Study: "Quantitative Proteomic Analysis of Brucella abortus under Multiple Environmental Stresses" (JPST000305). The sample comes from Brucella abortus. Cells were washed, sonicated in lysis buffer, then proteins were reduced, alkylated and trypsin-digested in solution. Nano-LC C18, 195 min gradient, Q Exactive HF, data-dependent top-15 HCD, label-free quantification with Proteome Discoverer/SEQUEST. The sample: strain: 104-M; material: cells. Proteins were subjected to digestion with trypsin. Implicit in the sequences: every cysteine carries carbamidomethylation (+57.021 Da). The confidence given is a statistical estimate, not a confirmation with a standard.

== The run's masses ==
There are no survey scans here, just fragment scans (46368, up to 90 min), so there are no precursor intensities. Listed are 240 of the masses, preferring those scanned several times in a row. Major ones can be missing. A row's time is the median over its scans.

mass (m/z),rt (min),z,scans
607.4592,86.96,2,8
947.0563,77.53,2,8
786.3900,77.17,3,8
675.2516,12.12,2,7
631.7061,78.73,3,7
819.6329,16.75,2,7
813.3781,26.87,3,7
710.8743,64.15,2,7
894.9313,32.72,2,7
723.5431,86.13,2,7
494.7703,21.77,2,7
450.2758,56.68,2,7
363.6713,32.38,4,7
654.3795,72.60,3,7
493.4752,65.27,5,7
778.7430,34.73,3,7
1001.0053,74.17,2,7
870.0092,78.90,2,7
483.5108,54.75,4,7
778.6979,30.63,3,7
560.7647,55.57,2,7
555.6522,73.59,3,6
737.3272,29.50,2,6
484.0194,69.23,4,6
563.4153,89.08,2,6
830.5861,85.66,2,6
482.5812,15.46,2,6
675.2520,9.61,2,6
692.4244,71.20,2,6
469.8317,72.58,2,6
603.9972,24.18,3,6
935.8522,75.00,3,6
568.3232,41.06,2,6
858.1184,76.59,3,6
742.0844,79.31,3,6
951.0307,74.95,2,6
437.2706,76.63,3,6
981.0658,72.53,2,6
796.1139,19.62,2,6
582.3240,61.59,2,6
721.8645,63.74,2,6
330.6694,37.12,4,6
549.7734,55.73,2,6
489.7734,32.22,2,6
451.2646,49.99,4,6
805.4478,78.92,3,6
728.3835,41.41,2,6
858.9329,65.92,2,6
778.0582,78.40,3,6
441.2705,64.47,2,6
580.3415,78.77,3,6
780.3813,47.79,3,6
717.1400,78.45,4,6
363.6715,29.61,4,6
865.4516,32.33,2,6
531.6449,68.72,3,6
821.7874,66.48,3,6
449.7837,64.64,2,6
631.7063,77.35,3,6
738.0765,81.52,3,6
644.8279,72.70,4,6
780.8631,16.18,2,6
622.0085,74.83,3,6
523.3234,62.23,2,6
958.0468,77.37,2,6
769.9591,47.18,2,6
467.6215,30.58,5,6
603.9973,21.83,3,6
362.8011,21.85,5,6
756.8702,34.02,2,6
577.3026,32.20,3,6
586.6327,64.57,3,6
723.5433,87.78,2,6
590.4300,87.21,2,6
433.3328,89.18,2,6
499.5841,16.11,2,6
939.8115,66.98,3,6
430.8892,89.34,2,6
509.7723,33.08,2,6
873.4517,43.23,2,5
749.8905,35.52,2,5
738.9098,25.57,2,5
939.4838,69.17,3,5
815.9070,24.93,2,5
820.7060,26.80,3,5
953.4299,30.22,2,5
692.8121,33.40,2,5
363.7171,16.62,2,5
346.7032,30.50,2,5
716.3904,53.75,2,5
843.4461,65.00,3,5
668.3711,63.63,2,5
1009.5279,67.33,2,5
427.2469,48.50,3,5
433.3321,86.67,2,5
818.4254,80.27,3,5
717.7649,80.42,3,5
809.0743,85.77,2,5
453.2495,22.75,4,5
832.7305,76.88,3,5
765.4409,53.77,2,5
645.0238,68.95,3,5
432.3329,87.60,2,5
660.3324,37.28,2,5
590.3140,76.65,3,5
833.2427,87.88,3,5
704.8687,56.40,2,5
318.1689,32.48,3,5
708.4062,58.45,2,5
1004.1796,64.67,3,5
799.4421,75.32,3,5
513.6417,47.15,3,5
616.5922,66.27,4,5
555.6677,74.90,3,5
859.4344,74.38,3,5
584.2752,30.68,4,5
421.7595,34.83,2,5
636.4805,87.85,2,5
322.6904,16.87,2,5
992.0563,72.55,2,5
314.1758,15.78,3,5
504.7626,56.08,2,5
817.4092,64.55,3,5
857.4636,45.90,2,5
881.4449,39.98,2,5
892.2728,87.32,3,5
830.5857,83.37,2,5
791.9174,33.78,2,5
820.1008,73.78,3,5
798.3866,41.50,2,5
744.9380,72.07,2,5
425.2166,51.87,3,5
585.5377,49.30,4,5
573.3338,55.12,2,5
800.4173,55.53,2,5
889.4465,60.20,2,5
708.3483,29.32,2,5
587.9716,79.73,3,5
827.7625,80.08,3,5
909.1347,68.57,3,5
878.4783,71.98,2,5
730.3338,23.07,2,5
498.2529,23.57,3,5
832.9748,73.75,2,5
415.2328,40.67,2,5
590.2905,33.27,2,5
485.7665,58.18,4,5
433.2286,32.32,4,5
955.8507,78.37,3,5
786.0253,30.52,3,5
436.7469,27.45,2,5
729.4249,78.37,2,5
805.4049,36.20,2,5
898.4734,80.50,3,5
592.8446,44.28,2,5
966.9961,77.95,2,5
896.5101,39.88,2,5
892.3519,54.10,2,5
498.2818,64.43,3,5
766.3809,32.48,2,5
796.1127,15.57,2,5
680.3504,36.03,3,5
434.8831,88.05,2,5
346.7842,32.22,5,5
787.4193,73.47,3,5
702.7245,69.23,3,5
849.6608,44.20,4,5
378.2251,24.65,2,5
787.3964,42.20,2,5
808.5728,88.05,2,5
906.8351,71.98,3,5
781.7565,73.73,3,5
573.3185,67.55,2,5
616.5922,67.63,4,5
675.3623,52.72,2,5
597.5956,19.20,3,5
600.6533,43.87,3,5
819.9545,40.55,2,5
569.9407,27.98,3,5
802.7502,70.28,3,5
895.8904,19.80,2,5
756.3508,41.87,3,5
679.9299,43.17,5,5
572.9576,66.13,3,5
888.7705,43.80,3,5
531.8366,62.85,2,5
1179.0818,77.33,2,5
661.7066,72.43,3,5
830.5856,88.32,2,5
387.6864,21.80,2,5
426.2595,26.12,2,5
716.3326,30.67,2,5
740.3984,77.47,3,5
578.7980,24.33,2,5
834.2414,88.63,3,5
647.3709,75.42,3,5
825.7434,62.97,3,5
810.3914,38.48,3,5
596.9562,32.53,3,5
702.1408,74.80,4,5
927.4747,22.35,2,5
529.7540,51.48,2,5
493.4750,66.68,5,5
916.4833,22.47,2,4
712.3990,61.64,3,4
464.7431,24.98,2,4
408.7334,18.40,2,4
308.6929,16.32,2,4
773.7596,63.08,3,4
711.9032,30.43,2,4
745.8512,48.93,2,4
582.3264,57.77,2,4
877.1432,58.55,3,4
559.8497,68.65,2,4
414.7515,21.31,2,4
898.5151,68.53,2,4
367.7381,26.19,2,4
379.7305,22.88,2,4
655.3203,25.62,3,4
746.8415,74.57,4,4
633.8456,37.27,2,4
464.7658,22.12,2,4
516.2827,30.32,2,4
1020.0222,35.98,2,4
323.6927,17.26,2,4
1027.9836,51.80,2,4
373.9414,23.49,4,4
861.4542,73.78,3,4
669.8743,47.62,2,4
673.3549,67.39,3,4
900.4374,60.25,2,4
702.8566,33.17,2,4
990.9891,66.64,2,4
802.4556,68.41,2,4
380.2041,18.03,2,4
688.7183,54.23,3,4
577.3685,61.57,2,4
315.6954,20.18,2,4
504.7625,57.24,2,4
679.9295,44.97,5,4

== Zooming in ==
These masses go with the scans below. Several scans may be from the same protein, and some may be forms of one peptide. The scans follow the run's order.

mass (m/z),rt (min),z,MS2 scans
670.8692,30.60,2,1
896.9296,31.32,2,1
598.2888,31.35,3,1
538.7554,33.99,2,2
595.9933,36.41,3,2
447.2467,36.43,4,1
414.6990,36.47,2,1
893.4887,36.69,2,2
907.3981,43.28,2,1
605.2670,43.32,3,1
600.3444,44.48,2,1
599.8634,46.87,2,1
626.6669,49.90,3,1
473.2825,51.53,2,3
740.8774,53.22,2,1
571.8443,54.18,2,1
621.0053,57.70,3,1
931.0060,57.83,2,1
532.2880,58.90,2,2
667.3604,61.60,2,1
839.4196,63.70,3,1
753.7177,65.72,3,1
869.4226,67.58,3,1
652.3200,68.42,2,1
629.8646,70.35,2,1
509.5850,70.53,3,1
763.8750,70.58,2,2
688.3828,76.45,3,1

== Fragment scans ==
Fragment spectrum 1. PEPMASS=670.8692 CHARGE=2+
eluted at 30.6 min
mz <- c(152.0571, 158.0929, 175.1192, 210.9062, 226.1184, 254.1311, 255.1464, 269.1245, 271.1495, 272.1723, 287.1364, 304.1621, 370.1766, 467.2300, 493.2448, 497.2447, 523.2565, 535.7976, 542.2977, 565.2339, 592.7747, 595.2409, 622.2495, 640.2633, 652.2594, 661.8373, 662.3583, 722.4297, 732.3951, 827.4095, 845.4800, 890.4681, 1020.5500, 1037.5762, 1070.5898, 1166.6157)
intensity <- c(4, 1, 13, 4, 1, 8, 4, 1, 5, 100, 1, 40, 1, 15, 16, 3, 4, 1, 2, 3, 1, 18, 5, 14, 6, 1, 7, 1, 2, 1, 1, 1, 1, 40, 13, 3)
Top candidate: NRPQIIISDER
How sure: high, 99%
Lower-ranked matches: none found
Interpreted peaks:
175.12 → y1
304.16 → y2
732.40 → y6
845.48 → y7
1070.59 → y9
535.80 → y9(2+)
271.15 → b2
722.43 → b6
1037.58 → b9
1166.62 → b10
158.09 → y1-NH3
287.14 → y2-NH3
1020.55 → b9-NH3
662.36 → parent-NH3(2+)

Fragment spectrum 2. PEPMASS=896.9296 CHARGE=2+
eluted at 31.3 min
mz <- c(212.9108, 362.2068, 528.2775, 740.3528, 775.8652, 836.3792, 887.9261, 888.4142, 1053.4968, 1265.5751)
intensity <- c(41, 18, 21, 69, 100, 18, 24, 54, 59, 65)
Top candidate: IEERPDLSGNEYGTGR
How sure: low, 60%
Lower-ranked matches: none found
Interpreted peaks:
1053.50 → y10
1265.58 → y12
775.87 → y14(2+)
528.28 → b4
740.35 → b6
887.93 → parent-H2O(2+)
888.41 → parent-NH3(2+)

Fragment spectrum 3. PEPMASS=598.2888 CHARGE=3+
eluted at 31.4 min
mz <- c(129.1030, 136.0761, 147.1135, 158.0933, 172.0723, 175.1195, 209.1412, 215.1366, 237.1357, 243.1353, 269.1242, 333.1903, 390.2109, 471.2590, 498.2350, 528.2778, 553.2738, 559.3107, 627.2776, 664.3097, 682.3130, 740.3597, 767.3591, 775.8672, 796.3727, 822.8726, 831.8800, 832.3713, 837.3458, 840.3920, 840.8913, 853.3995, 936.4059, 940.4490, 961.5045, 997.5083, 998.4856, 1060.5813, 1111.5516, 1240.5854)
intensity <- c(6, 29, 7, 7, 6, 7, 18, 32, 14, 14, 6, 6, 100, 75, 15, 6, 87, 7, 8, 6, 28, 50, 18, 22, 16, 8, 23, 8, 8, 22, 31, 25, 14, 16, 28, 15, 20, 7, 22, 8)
Top candidate: IEERPDLSGNEYGTGR
How sure: high, 99%
Lower-ranked matches: none found
Interpreted peaks:
175.12 → y1
333.19 → y3
390.21 → y4
553.27 → y5
682.31 → y6
796.37 → y7
775.87 → y14(2+)
840.39 → y15(2+)
243.14 → b2
528.28 → b4
740.36 → b6
997.51 → b9
1111.55 → b10
1240.59 → b11
158.09 → y1-NH3
664.31 → y6-H2O
767.36 → y14-NH3(2+)
831.88 → y15-NH3(2+)
215.14 → a2
172.07 → internal GN
498.24 → internal ERPD
136.08 → imm. Y
840.89 → y15(2+)+i

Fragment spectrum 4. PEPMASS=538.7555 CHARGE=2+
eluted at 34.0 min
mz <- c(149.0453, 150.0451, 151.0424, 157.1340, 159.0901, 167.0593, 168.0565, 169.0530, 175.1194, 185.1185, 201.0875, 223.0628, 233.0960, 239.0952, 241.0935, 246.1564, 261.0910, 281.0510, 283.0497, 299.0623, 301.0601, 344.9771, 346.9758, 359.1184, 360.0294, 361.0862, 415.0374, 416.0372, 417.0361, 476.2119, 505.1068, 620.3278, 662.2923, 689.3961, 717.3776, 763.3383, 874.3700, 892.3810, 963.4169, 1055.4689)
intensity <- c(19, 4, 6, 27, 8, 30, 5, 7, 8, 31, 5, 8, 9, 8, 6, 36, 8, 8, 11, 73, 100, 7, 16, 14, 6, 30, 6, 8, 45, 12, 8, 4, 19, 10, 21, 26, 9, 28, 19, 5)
Top candidate: LAETWDDAR
How sure: high, 99%
Lower-ranked matches: none found
Interpreted peaks:
175.12 → y1
246.16 → y2
476.21 → y4
662.29 → y5
763.34 → y6
892.38 → y7
963.42 → y8
874.37 → y7-H2O
157.13 → a2
159.09 → imm. W

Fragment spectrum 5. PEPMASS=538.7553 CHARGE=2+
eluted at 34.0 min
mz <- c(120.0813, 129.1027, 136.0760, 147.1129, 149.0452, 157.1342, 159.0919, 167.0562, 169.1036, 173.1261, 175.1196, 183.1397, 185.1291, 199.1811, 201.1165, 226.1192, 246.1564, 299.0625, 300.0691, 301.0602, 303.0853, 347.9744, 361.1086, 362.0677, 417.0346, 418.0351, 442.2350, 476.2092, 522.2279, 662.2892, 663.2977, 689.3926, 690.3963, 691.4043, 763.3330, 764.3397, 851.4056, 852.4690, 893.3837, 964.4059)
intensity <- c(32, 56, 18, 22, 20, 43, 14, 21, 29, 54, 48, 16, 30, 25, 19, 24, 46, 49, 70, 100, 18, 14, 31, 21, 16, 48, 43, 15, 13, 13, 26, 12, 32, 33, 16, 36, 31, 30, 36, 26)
The same precursor as scan 4 and at about the same time. Recurring here: scan 4's y1, y2, y4, y5 and y6.
Top candidate: LAETWDDAR
How sure: high, 99%
Lower-ranked matches: none found
Interpreted peaks:
175.12 → y1
246.16 → y2
476.21 → y4
662.29 → y5
763.33 → y6
185.13 → b2
157.13 → a2
159.09 → imm. W

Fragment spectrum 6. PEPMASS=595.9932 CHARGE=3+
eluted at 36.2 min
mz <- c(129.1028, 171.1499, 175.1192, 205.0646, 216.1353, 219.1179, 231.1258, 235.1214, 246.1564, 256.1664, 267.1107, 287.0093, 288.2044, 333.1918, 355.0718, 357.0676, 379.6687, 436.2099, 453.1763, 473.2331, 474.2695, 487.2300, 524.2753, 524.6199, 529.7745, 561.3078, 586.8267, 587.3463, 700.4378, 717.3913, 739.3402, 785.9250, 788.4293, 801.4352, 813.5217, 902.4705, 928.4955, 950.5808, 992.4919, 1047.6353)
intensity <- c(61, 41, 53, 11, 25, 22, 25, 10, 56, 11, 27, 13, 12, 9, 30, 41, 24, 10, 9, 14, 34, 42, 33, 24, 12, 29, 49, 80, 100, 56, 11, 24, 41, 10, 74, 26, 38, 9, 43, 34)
Top candidate: SKHEADAPHLLIVEAR
How sure: high, 99%
Lower-ranked matches: none found
Interpreted peaks:
175.12 → y1
246.16 → y2
474.27 → y4
700.44 → y6
813.52 → y7
950.58 → y8
1047.64 → y9
717.39 → y13(2+)
785.93 → y14(2+)
216.14 → b2
739.34 → b7
487.23 → b9(2+)
235.12 → internal PH
267.11 → internal HE
453.18 → internal HEAD

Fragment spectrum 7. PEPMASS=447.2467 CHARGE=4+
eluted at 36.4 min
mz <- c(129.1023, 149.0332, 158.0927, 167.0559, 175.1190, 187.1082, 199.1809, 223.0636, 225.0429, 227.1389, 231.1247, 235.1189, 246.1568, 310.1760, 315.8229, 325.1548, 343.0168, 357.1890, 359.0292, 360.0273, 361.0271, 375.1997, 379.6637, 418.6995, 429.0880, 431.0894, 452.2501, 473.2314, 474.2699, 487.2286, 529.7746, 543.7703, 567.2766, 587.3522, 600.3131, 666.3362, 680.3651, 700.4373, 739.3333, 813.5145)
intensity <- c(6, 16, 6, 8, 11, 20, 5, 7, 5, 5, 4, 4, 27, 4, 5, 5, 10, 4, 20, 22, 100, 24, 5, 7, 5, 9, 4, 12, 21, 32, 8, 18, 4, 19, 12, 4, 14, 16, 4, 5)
The same neutral mass as scan 6, in a different charge state and at about the same time. The peaks in common include that scan's b7, b9(2+), y1, y2, y4, y6 and y7.
Top candidate: SKHEADAPHLLIVEAR
How sure: high, 99%
Lower-ranked matches: none found
Interpreted peaks:
175.12 → y1
246.16 → y2
375.20 → y3
474.27 → y4
587.35 → y5
700.44 → y6
813.51 → y7
739.33 → b7
418.70 → b8(2+)
487.23 → b9(2+)
325.15 → b9(3+)
543.77 → b10(2+)
600.31 → b11(2+)
158.09 → y1-NH3
357.19 → y3-H2O
235.12 → internal PH

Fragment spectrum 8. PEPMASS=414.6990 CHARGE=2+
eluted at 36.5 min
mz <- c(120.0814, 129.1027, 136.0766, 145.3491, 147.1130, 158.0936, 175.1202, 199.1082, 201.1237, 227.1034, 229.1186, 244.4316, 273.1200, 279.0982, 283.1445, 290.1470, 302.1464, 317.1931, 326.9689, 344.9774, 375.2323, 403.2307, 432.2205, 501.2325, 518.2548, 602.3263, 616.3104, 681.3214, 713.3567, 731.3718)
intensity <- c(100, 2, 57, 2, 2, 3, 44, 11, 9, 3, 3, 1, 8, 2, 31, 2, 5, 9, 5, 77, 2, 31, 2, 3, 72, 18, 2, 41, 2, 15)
Top candidate: not identified

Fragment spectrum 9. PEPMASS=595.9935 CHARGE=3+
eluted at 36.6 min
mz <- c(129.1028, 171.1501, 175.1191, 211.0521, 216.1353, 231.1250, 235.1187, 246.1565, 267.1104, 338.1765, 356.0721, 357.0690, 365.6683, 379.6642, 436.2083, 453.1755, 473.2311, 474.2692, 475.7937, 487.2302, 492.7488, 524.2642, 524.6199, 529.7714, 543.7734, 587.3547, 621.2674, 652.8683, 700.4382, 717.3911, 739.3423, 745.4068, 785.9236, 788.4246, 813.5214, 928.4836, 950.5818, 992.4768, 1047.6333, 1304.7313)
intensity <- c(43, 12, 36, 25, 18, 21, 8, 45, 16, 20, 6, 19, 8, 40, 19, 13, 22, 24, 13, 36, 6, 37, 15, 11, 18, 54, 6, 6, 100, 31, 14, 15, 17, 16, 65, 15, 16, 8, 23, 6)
The same precursor as scan 6 and at about the same time. Shared peaks include scan 6's y2, y4, y6, y7, y8, y9, y13(2+) and y14(2+).
Top candidate: SKHEADAPHLLIVEAR
How sure: high, 98%
Lower-ranked matches: none found
Interpreted peaks:
175.12 → y1
246.16 → y2
474.27 → y4
587.35 → y5
700.44 → y6
813.52 → y7
950.58 → y8
475.79 → y8(2+)
1047.63 → y9
1304.73 → y12
652.87 → y12(2+)
717.39 → y13(2+)
785.92 → y14(2+)
216.14 → b2
739.34 → b7
487.23 → b9(2+)
543.77 → b10(2+)
235.12 → internal PH
267.11 → internal HE
453.18 → internal HEAD

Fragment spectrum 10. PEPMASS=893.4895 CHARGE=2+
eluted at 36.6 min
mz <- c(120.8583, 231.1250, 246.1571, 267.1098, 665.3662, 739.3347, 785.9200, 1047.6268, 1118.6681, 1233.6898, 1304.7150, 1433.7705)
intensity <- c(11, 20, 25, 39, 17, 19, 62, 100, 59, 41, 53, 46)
Same neutral mass as scan 9, at another charge and at about the same time. Shared peaks include that scan's b7, y2, y9, y12 and y14(2+).
Top candidate: SKHEADAPHLLIVEAR
How sure: fairly high, 90%
Lower-ranked matches: none found
Interpreted peaks:
246.16 → y2
1047.63 → y9
1118.67 → y10
1233.69 → y11
1304.72 → y12
1433.77 → y13
785.92 → y14(2+)
739.33 → b7
267.11 → internal HE

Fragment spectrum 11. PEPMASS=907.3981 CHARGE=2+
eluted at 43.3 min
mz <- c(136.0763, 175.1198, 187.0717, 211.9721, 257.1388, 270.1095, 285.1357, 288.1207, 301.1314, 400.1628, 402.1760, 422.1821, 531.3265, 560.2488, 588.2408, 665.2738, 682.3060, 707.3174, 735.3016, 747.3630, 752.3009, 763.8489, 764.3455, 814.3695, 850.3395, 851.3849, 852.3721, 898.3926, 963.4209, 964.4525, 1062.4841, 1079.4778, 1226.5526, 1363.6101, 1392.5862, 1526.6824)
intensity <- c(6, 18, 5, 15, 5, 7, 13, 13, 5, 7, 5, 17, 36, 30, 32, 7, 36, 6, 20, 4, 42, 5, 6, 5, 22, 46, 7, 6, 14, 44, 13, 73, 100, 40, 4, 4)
Top candidate: GETYHFDIVSNESCR
How sure: high, 99%
Lower-ranked matches: none found
Interpreted peaks:
175.12 → y1
422.18 → y3
665.27 → y5
752.30 → y6
964.45 → y8
1079.48 → y9
1226.55 → y10
1363.61 → y11
682.31 → y11(2+)
1526.68 → y12
763.85 → y12(2+)
814.37 → y13(2+)
187.07 → b2
288.12 → b3
588.24 → b5
735.30 → b6
850.34 → b7
963.42 → b8
1062.48 → b9
1392.59 → b12
270.11 → b3-H2O
560.25 → a5
707.32 → a6
898.39 → parent-H2O(2+)
257.14 → internal HF-CO
285.14 → internal HF
301.13 → internal YH
400.16 → internal HFD
402.18 → internal TYH
136.08 → imm. Y
764.35 → y12(2+)+i

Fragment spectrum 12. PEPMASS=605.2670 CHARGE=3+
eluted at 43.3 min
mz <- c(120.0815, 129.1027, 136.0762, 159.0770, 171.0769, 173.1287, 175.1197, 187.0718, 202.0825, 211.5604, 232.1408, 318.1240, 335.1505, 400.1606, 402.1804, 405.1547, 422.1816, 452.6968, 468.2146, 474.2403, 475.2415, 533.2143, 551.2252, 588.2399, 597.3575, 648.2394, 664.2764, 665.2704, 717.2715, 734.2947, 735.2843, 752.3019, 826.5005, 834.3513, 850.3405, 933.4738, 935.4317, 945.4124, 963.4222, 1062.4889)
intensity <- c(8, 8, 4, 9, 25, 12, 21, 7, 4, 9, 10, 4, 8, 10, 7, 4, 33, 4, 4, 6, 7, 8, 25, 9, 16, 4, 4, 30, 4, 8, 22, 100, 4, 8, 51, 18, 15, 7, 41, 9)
Same neutral mass as scan 11, in a different charge state and at about the same time. The peaks in common include that scan's b5, b7, b8, b9, y1, y3, y5 and y6.
Top candidate: GETYHFDIVSNESCR
How sure: high, 99%
Lower-ranked matches: none found
Interpreted peaks:
175.12 → y1
335.15 → y2
422.18 → y3
551.23 → y4
665.27 → y5
752.30 → y6
187.07 → b2
588.24 → b5
850.34 → b7
963.42 → b8
1062.49 → b9
318.12 → y2-NH3
405.15 → y3-NH3
533.21 → y4-H2O
648.24 → y5-NH3
734.29 → y6-H2O
834.35 → y7-NH3
945.41 → b8-H2O
159.08 → a2
935.43 → a8
202.08 → internal SN
400.16 → internal HFD
402.18 → internal TYH
120.08 → imm. F
136.08 → imm. Y

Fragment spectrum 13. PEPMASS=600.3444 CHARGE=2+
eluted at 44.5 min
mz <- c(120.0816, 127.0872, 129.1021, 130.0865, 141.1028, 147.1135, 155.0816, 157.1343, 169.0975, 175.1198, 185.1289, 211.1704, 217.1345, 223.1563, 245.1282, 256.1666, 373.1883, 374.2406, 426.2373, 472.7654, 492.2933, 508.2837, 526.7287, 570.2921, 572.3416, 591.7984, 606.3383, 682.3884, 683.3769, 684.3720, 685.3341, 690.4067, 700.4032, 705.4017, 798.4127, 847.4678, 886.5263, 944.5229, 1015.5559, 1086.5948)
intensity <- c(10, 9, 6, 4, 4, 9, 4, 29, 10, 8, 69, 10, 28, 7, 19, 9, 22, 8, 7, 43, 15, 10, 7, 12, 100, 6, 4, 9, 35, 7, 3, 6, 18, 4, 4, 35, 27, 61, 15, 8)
Top candidate: IAAPFQPTGGIK
How sure: high, 99%
Lower-ranked matches: none found
Interpreted peaks:
147.11 → y1
374.24 → y4
572.34 → y6
700.40 → y7
847.47 → y8
944.52 → y9
472.77 → y9(2+)
1015.56 → y10
508.28 → y10(2+)
1086.59 → y11
185.13 → b2
256.17 → b3
129.10 → y1-H2O
130.09 → y1-NH3
682.39 → y7-H2O
683.38 → y7-NH3
157.13 → a2
141.10 → internal AP-CO
169.10 → internal AP
217.13 → internal PF-CO
245.13 → internal PF
373.19 → internal PFQ
426.24 → internal PTGGI
120.08 → imm. F

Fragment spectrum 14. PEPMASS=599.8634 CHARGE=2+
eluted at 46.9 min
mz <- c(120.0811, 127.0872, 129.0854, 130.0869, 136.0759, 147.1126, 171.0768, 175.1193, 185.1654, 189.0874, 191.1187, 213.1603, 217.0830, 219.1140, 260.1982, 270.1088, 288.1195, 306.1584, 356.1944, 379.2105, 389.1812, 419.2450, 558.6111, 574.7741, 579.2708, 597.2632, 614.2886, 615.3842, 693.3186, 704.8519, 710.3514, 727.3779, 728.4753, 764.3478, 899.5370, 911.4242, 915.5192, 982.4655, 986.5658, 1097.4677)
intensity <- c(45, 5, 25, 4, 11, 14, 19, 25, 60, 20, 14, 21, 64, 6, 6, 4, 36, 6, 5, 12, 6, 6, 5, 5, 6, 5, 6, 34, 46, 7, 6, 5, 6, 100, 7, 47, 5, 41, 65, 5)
Top candidate: VLSGNIGNAIIK
How sure: high, 99%
Lower-ranked matches: none found
Interpreted peaks:
147.11 → y1
260.20 → y2
615.38 → y6
728.48 → y7
899.54 → y9
986.57 → y10
213.16 → b2
130.09 → y1-NH3
185.17 → a2
356.19 → internal IGNA
Likely also present: TDAFANCLMR, 2+, precursor 599.77. Ions: y1 175.12, b2 217.08, b3 288.12, y2 306.16, y3 419.25, y5 693.32, y7 911.42, y8 982.47

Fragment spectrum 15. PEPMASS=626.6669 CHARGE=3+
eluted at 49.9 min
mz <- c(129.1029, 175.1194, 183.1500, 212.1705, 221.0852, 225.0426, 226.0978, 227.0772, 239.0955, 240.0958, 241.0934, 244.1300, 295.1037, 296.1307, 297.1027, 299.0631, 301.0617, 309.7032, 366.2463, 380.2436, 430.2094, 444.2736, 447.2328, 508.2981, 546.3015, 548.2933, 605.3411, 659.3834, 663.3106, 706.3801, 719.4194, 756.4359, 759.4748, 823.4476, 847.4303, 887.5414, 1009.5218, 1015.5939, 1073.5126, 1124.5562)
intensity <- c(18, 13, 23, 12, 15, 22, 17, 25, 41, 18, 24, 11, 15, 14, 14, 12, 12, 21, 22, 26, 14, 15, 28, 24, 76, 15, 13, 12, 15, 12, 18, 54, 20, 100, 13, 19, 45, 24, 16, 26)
Top candidate: VPSAIHVTPEALDGGMVGK
How sure: fairly high, 90%
Lower-ranked matches: none found
Interpreted peaks:
548.29 → y6
663.31 → y7
847.43 → y9
1073.51 → y11
605.34 → b6
129.10 → y1-H2O

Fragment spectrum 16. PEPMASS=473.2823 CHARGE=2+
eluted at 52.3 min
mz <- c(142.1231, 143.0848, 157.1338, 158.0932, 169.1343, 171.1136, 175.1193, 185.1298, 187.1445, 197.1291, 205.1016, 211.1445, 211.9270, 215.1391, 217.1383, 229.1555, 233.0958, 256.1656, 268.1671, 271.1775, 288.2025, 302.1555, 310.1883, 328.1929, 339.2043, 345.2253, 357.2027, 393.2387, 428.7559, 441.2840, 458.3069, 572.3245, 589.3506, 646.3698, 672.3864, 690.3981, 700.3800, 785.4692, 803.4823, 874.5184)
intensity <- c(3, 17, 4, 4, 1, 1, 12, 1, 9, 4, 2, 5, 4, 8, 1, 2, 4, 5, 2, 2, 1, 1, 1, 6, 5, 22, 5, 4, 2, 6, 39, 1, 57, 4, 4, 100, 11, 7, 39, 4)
Top candidate: AALTMIGLR
How sure: high, 99%
Lower-ranked matches: none found
Interpreted peaks:
175.12 → y1
288.20 → y2
345.23 → y3
458.31 → y4
589.35 → y5
690.40 → y6
803.48 → y7
874.52 → y8
256.17 → b3
158.09 → y1-NH3
271.18 → y2-NH3
441.28 → y4-NH3
572.32 → y5-NH3
672.39 → y6-H2O
785.47 → y7-H2O
393.24 → y7-H2O(2+)
428.76 → y8-H2O(2+)
339.20 → b4-H2O
157.13 → internal AL-CO
171.11 → internal IG
185.13 → internal AL
187.14 → internal LT-CO
197.13 → internal LT-H2O
205.10 → internal TM-CO
215.14 → internal LT
233.10 → internal TM
302.16 → internal MIG

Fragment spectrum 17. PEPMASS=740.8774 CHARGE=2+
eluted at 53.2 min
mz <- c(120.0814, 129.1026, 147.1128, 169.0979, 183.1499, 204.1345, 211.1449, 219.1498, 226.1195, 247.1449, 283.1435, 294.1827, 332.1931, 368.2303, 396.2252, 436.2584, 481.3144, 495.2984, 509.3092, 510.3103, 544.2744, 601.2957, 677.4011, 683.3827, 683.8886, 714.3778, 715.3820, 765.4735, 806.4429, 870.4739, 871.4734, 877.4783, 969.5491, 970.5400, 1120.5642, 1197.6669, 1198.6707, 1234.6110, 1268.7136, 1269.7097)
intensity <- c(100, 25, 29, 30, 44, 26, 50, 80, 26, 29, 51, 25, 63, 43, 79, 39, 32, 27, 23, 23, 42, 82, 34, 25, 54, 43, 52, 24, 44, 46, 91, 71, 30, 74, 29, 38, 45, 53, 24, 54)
Top candidate: VFNDQAELQAAFK
How sure: high, 99%
Lower-ranked matches: none found
Interpreted peaks:
147.11 → y1
294.18 → y2
436.26 → y4
677.40 → y6
806.44 → y7
877.48 → y8
1120.56 → y10
1234.61 → y11
247.14 → b2
129.10 → y1-H2O
219.15 → a2
120.08 → imm. F

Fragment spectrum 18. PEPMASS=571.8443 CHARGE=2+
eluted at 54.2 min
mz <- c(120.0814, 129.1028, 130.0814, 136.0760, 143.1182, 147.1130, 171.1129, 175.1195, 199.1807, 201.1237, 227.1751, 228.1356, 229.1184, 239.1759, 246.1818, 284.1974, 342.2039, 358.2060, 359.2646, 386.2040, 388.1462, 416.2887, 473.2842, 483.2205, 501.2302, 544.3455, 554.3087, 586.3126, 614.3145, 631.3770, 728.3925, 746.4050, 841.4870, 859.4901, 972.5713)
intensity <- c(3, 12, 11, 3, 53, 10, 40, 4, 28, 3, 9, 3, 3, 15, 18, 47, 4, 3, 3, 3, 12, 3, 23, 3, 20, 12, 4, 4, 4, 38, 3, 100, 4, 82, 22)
Top candidate: GLLLDSAGGIVK
How sure: high, 99%
Lower-ranked matches: none found
Interpreted peaks:
147.11 → y1
246.18 → y2
359.26 → y3
416.29 → y4
544.35 → y6
631.38 → y7
746.41 → y8
859.49 → y9
972.57 → y10
171.11 → b2
284.20 → b3
129.10 → y1-H2O
728.39 → y8-H2O
143.12 → a2
199.18 → internal LL-CO
201.12 → internal LD-CO
227.18 → internal LL
228.14 → internal GGI
229.12 → internal LD
342.20 → internal LLD

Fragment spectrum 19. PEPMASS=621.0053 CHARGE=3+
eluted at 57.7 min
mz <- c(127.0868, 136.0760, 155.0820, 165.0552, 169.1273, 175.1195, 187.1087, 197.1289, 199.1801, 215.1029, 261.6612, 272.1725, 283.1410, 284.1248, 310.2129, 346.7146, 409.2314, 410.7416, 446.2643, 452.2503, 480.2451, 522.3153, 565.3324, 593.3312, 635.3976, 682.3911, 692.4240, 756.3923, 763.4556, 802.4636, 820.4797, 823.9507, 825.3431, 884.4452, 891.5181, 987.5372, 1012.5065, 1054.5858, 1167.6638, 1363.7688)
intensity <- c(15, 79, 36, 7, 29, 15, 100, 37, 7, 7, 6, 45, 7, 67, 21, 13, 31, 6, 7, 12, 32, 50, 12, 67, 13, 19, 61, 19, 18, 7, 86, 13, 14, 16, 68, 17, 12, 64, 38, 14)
Top candidate: DVPGEPVIYAGAGIIHPR
How sure: high, 99%
Lower-ranked matches: none found
Interpreted peaks:
175.12 → y1
272.17 → y2
409.23 → y3
522.32 → y4
261.66 → y4(2+)
635.40 → y5
692.42 → y6
346.71 → y6(2+)
763.46 → y7
820.48 → y8
410.74 → y8(2+)
891.52 → y9
446.26 → y9(2+)
1054.59 → y10
1167.66 → y11
682.39 → y13(2+)
823.95 → y16(2+)
215.10 → b2
187.11 → a2
127.09 → internal PG-CO
155.08 → internal PG
197.13 → internal VP
284.12 → internal PGE
310.21 → internal PVI
480.25 → internal PGEPV
593.33 → internal PGEPVI
136.08 → imm. Y

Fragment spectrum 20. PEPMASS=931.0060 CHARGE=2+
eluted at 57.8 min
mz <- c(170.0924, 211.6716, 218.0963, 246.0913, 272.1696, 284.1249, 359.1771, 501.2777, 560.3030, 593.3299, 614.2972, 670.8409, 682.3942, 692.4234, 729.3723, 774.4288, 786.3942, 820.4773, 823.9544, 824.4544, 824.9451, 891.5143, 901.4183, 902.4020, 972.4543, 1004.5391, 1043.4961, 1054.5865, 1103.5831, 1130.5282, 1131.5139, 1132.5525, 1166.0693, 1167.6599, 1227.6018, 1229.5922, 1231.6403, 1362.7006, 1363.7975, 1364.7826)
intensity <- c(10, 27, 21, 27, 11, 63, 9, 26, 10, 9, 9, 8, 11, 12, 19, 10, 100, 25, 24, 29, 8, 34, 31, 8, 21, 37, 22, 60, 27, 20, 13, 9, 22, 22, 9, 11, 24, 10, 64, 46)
Same neutral mass as scan 19, at another charge and at about the same time. Shared peaks include that scan's y2, y6, y8, y9, y10, y11, y13(2+) and y16(2+).
Top candidate: DVPGEPVIYAGAGIIHPR
How sure: fairly high, 90%
Lower-ranked matches: none found
Interpreted peaks:
272.17 → y2
692.42 → y6
820.48 → y8
891.51 → y9
1054.59 → y10
1167.66 → y11
1363.80 → y13
682.39 → y13(2+)
823.95 → y16(2+)
284.12 → internal PGE
593.33 → internal PGEPVI
824.45 → y16(2+)+i

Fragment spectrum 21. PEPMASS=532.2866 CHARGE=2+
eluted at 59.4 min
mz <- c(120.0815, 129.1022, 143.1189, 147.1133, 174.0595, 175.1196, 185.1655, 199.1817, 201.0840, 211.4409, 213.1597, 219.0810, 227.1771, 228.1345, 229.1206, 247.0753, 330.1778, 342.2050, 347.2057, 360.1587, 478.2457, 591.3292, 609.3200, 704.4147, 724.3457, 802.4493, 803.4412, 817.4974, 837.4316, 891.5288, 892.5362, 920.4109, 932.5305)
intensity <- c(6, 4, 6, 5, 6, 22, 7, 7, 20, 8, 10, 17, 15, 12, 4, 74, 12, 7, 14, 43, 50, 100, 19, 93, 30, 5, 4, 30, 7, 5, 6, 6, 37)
Top candidate: MDILLMTAR
How sure: high, 99%
Lower-ranked matches: none found
Interpreted peaks:
175.12 → y1
347.21 → y3
478.25 → y4
591.33 → y5
704.41 → y6
817.50 → y7
932.53 → y8
247.08 → b2
360.16 → b3
330.18 → y3-NH3
219.08 → a2
199.18 → internal IL-CO
227.18 → internal IL
229.12 → internal DI
342.21 → internal DIL

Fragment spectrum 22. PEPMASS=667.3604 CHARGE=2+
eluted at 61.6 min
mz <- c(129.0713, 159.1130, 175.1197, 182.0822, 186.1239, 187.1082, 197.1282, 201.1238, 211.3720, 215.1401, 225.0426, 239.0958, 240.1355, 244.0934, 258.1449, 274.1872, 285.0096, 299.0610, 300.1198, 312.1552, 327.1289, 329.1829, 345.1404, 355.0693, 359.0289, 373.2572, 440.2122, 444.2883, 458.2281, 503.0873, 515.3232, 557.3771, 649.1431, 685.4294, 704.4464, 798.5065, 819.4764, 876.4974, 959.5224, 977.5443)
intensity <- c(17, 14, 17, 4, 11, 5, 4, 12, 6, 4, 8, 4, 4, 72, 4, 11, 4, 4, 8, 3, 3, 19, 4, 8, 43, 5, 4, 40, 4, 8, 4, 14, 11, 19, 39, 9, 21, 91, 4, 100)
Top candidate: AGDLTGDFIAVVR
How sure: high, 99%
Lower-ranked matches: none found
Interpreted peaks:
175.12 → y1
274.19 → y2
373.26 → y3
557.38 → y5
704.45 → y6
819.48 → y7
876.50 → y8
977.54 → y9
244.09 → b3
458.23 → b5
440.21 → b5-H2O
197.13 → internal LT-H2O
215.14 → internal LT
Likely also present: SVASVAGLCEACIGIAPSLK, 3+, precursor 668.35. Ions: b2 187.11, b3 258.14, y5 515.32, y7 685.43, y8 798.51

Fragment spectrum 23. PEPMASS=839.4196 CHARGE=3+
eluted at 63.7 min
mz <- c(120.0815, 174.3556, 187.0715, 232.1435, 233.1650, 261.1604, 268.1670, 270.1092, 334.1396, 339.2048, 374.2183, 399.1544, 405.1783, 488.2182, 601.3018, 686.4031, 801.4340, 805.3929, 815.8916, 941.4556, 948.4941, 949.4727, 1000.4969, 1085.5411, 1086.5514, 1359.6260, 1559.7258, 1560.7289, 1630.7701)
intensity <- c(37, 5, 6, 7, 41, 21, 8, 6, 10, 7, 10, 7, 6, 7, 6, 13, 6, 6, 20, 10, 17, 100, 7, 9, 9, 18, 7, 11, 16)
Top candidate: IFADATPGIASLNCHFDQAIAAGR
How sure: fairly high, 90%
Lower-ranked matches: none found
Interpreted peaks:
232.14 → y2
374.22 → y4
686.40 → y7
801.43 → y8
948.49 → y9
1085.54 → y10
1359.63 → y12
1559.73 → y14
1630.77 → y15
815.89 → y15(2+)
949.47 → y18(2+)
261.16 → b2
601.30 → b6-H2O
233.17 → a2
187.07 → internal AD
268.17 → internal PGI
334.14 → internal FAD
339.20 → internal PGIA
405.18 → internal FADA
120.08 → imm. F
1086.55 → y10+i
1560.73 → y14+i

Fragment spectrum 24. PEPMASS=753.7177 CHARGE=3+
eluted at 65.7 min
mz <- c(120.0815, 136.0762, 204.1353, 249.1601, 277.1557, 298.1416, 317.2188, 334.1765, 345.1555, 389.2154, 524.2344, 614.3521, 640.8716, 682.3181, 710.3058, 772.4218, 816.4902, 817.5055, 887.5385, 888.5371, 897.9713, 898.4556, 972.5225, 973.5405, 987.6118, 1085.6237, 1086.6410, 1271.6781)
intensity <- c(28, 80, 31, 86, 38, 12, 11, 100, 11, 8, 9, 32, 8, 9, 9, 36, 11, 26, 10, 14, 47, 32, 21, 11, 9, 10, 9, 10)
Top candidate: LYGMPMTGHWLTVGTPEAIGK
How sure: high, 99%
Lower-ranked matches: none found
Interpreted peaks:
204.14 → y2
317.22 → y3
614.35 → y6
772.42 → y8
1085.62 → y11
897.97 → y17(2+)
277.16 → b2
334.18 → b3
249.16 → a2
298.14 → internal PEA
710.31 → internal PMTGHW
136.08 → imm. Y

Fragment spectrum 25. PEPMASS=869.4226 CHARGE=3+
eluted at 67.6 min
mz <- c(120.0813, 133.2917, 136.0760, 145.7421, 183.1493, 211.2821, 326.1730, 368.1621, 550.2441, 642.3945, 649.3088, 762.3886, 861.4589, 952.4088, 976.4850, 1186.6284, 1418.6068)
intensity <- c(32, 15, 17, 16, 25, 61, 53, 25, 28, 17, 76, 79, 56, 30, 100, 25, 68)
Top candidate: unassigned

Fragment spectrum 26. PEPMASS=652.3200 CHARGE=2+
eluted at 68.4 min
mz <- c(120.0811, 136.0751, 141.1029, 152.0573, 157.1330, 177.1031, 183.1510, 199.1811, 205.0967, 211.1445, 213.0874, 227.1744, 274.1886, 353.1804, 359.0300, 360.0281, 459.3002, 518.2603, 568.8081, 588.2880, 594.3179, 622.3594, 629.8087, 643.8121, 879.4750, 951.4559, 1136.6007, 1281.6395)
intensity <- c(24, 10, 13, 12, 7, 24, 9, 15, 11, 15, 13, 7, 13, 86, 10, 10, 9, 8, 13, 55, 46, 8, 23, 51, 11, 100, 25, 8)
Top candidate: no peptide assigned

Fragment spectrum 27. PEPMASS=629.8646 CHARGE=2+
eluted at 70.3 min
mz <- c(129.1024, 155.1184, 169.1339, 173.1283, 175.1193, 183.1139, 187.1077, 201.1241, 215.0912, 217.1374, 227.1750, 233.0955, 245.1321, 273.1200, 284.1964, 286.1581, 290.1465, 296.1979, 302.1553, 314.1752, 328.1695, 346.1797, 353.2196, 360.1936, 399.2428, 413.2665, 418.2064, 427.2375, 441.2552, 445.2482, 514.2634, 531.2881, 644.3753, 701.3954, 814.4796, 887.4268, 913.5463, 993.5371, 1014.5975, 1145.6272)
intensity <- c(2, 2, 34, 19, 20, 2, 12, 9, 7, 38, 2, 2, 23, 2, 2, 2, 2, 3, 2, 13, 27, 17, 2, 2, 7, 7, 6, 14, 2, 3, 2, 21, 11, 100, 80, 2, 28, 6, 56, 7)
Top candidate: LMTVLGILQDR
How sure: high, 99%
Lower-ranked matches: none found
Interpreted peaks:
175.12 → y1
290.15 → y2
418.21 → y3
531.29 → y4
644.38 → y5
701.40 → y6
814.48 → y7
913.55 → y8
1014.60 → y9
1145.63 → y10
245.13 → b2
346.18 → b3
445.25 → b4
273.12 → y2-NH3
514.26 → y4-NH3
314.18 → y5-NH3(2+)
328.17 → b3-H2O
427.24 → b4-H2O
217.14 → a2
173.13 → internal TV-CO
183.11 → internal TV-H2O
201.12 → internal TV
227.18 → internal IL
233.10 → internal MT
284.20 → internal LGI

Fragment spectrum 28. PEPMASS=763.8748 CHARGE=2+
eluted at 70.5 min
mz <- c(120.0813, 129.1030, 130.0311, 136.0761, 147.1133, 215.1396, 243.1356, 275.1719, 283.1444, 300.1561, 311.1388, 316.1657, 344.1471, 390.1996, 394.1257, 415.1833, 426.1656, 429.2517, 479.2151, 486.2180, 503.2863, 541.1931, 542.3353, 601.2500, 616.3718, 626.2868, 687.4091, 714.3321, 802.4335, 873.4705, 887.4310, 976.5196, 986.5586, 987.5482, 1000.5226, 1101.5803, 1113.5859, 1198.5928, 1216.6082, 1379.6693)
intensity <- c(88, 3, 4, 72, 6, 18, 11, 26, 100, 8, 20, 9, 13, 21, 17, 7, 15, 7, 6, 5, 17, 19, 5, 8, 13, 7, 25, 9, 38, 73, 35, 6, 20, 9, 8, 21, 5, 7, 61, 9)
Top candidate: FYDDLADALLDGAK
How sure: high, 99%
Lower-ranked matches: none found
Interpreted peaks:
147.11 → y1
275.17 → y3
390.20 → y4
503.29 → y5
616.37 → y6
687.41 → y7
802.43 → y8
873.47 → y9
986.56 → y10
1101.58 → y11
1216.61 → y12
1379.67 → y13
311.14 → b2
426.17 → b3
541.19 → b4
129.10 → y1-H2O
1198.59 → y12-H2O
283.14 → a2
300.16 → internal DLA
344.15 → internal DDL
394.13 → internal YDD
415.18 → internal DDLA
120.08 → imm. F
136.08 → imm. Y

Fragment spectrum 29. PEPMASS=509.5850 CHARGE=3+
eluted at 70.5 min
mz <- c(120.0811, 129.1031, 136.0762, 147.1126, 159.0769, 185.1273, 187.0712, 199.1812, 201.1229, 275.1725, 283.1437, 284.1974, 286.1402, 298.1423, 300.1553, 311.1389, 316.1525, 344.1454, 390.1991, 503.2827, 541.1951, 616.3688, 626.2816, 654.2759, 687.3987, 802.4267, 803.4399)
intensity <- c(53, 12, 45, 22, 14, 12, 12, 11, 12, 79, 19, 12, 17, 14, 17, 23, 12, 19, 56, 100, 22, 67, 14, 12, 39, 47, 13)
The same neutral mass as scan 28, in a different charge state and at about the same time. Recurring here: scan 28's b4, y1, y3, y4, y5, y6, y7 and y8.
Top candidate: FYDDLADALLDGAK
How sure: high, 99%
Lower-ranked matches: none found
Interpreted peaks:
147.11 → y1
275.17 → y3
390.20 → y4
503.28 → y5
616.37 → y6
687.40 → y7
802.43 → y8
311.14 → b2
541.20 → b4
654.28 → b5
129.10 → y1-H2O
201.12 → y2-NH3
283.14 → a2
626.28 → a5
159.08 → internal AD-CO
185.13 → internal LA
187.07 → internal AD
286.14 → internal LDG
300.16 → internal DLA
344.15 → internal DDL
120.08 → imm. F
136.08 → imm. Y

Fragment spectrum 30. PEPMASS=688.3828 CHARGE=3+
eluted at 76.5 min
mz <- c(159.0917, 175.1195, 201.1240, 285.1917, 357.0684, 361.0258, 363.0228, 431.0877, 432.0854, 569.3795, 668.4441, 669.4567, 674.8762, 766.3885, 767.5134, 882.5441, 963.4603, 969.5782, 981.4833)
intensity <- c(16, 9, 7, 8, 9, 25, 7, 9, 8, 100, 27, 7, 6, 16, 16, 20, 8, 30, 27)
Top candidate: LTWHDISQISDVVPLLAR
How sure: fairly high, 90%
Lower-ranked matches: none found
Interpreted peaks:
175.12 → y1
569.38 → y5
285.19 → y5(2+)
668.44 → y6
767.51 → y7
882.54 → y8
969.58 → y9
766.39 → b6
981.48 → b8
963.46 → b8-H2O
201.12 → internal IS
159.09 → imm. W

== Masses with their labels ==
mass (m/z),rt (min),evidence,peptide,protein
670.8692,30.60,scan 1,NRPQIIISDER,Nucleotidyltransferase family protein (Q57AF9)
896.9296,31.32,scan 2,IEERPDLSGNEYGTGR (uncertain),"edd, if the peptide is right"
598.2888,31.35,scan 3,IEERPDLSGNEYGTGR,edd
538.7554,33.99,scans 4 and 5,LAETWDDAR,Nucleotidyltransferase family protein (Q57AF9)
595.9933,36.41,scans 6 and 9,SKHEADAPHLLIVEAR,ribH1
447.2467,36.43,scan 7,SKHEADAPHLLIVEAR,ribH1
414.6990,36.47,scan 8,not assigned,-
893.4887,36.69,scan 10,SKHEADAPHLLIVEAR,ribH1
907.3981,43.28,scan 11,GETYHFDIVSNESCR,ribH1
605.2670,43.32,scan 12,GETYHFDIVSNESCR,ribH1
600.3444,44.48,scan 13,IAAPFQPTGGIK,edd
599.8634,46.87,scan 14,VLSGNIGNAIIK,edd
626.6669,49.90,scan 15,VPSAIHVTPEALDGGMVGK,edd
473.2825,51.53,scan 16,AALTMIGLR,ribH1
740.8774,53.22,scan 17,VFNDQAELQAAFK,edd
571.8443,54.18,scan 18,GLLLDSAGGIVK,Nucleotidyltransferase family protein (Q57AF9)
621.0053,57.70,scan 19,DVPGEPVIYAGAGIIHPR,Nucleotidyltransferase family protein (Q57AF9)
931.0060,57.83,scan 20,DVPGEPVIYAGAGIIHPR,Nucleotidyltransferase family protein (Q57AF9)
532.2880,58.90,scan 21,MDILLMTAR,Nucleotidyltransferase family protein (Q57AF9)
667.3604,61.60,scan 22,AGDLTGDFIAVVR,edd
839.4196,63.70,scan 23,IFADATPGIASLNCHFDQAIAAGR,Nucleotidyltransferase family protein (Q57AF9)
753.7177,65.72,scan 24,LYGMPMTGHWLTVGTPEAIGK,Nucleotidyltransferase family protein (Q57AF9)
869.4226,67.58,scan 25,not assigned,-
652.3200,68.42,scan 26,not assigned,-
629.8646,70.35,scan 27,LMTVLGILQDR,edd
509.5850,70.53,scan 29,FYDDLADALLDGAK,ribH1
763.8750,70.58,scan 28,FYDDLADALLDGAK,ribH1
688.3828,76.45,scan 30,LTWHDISQISDVVPLLAR,edd

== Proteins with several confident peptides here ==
- Scans 1, 4, 5, 18, 19, 20, 21, 23 and 24: 7 peptides of Nucleotidyltransferase family protein (BruAb1_2076, Q57AF9). These scans cover residues 72-94, 125-142 and 168-230 of its 239 residues.
- Scans 3, 13, 14, 15, 17, 22, 27 and 30: 8 peptides of Phosphogluconate dehydratase (edd, Q578Q9). These scans cover residues 323-340, 416-439, 456-481, 496-506, 525-543 and 572-587 of its 607 residues. Scan 2 may belong here too.
- Scans 6, 7, 9, 10, 11, 12, 16, 28 and 29: 4 peptides of 6,7-dimethyl-8-ribityllumazine synthase 1 (ribH1, Q57DY1). These scans cover residues 6-35, 86-100 and 144-152 of its 157 residues.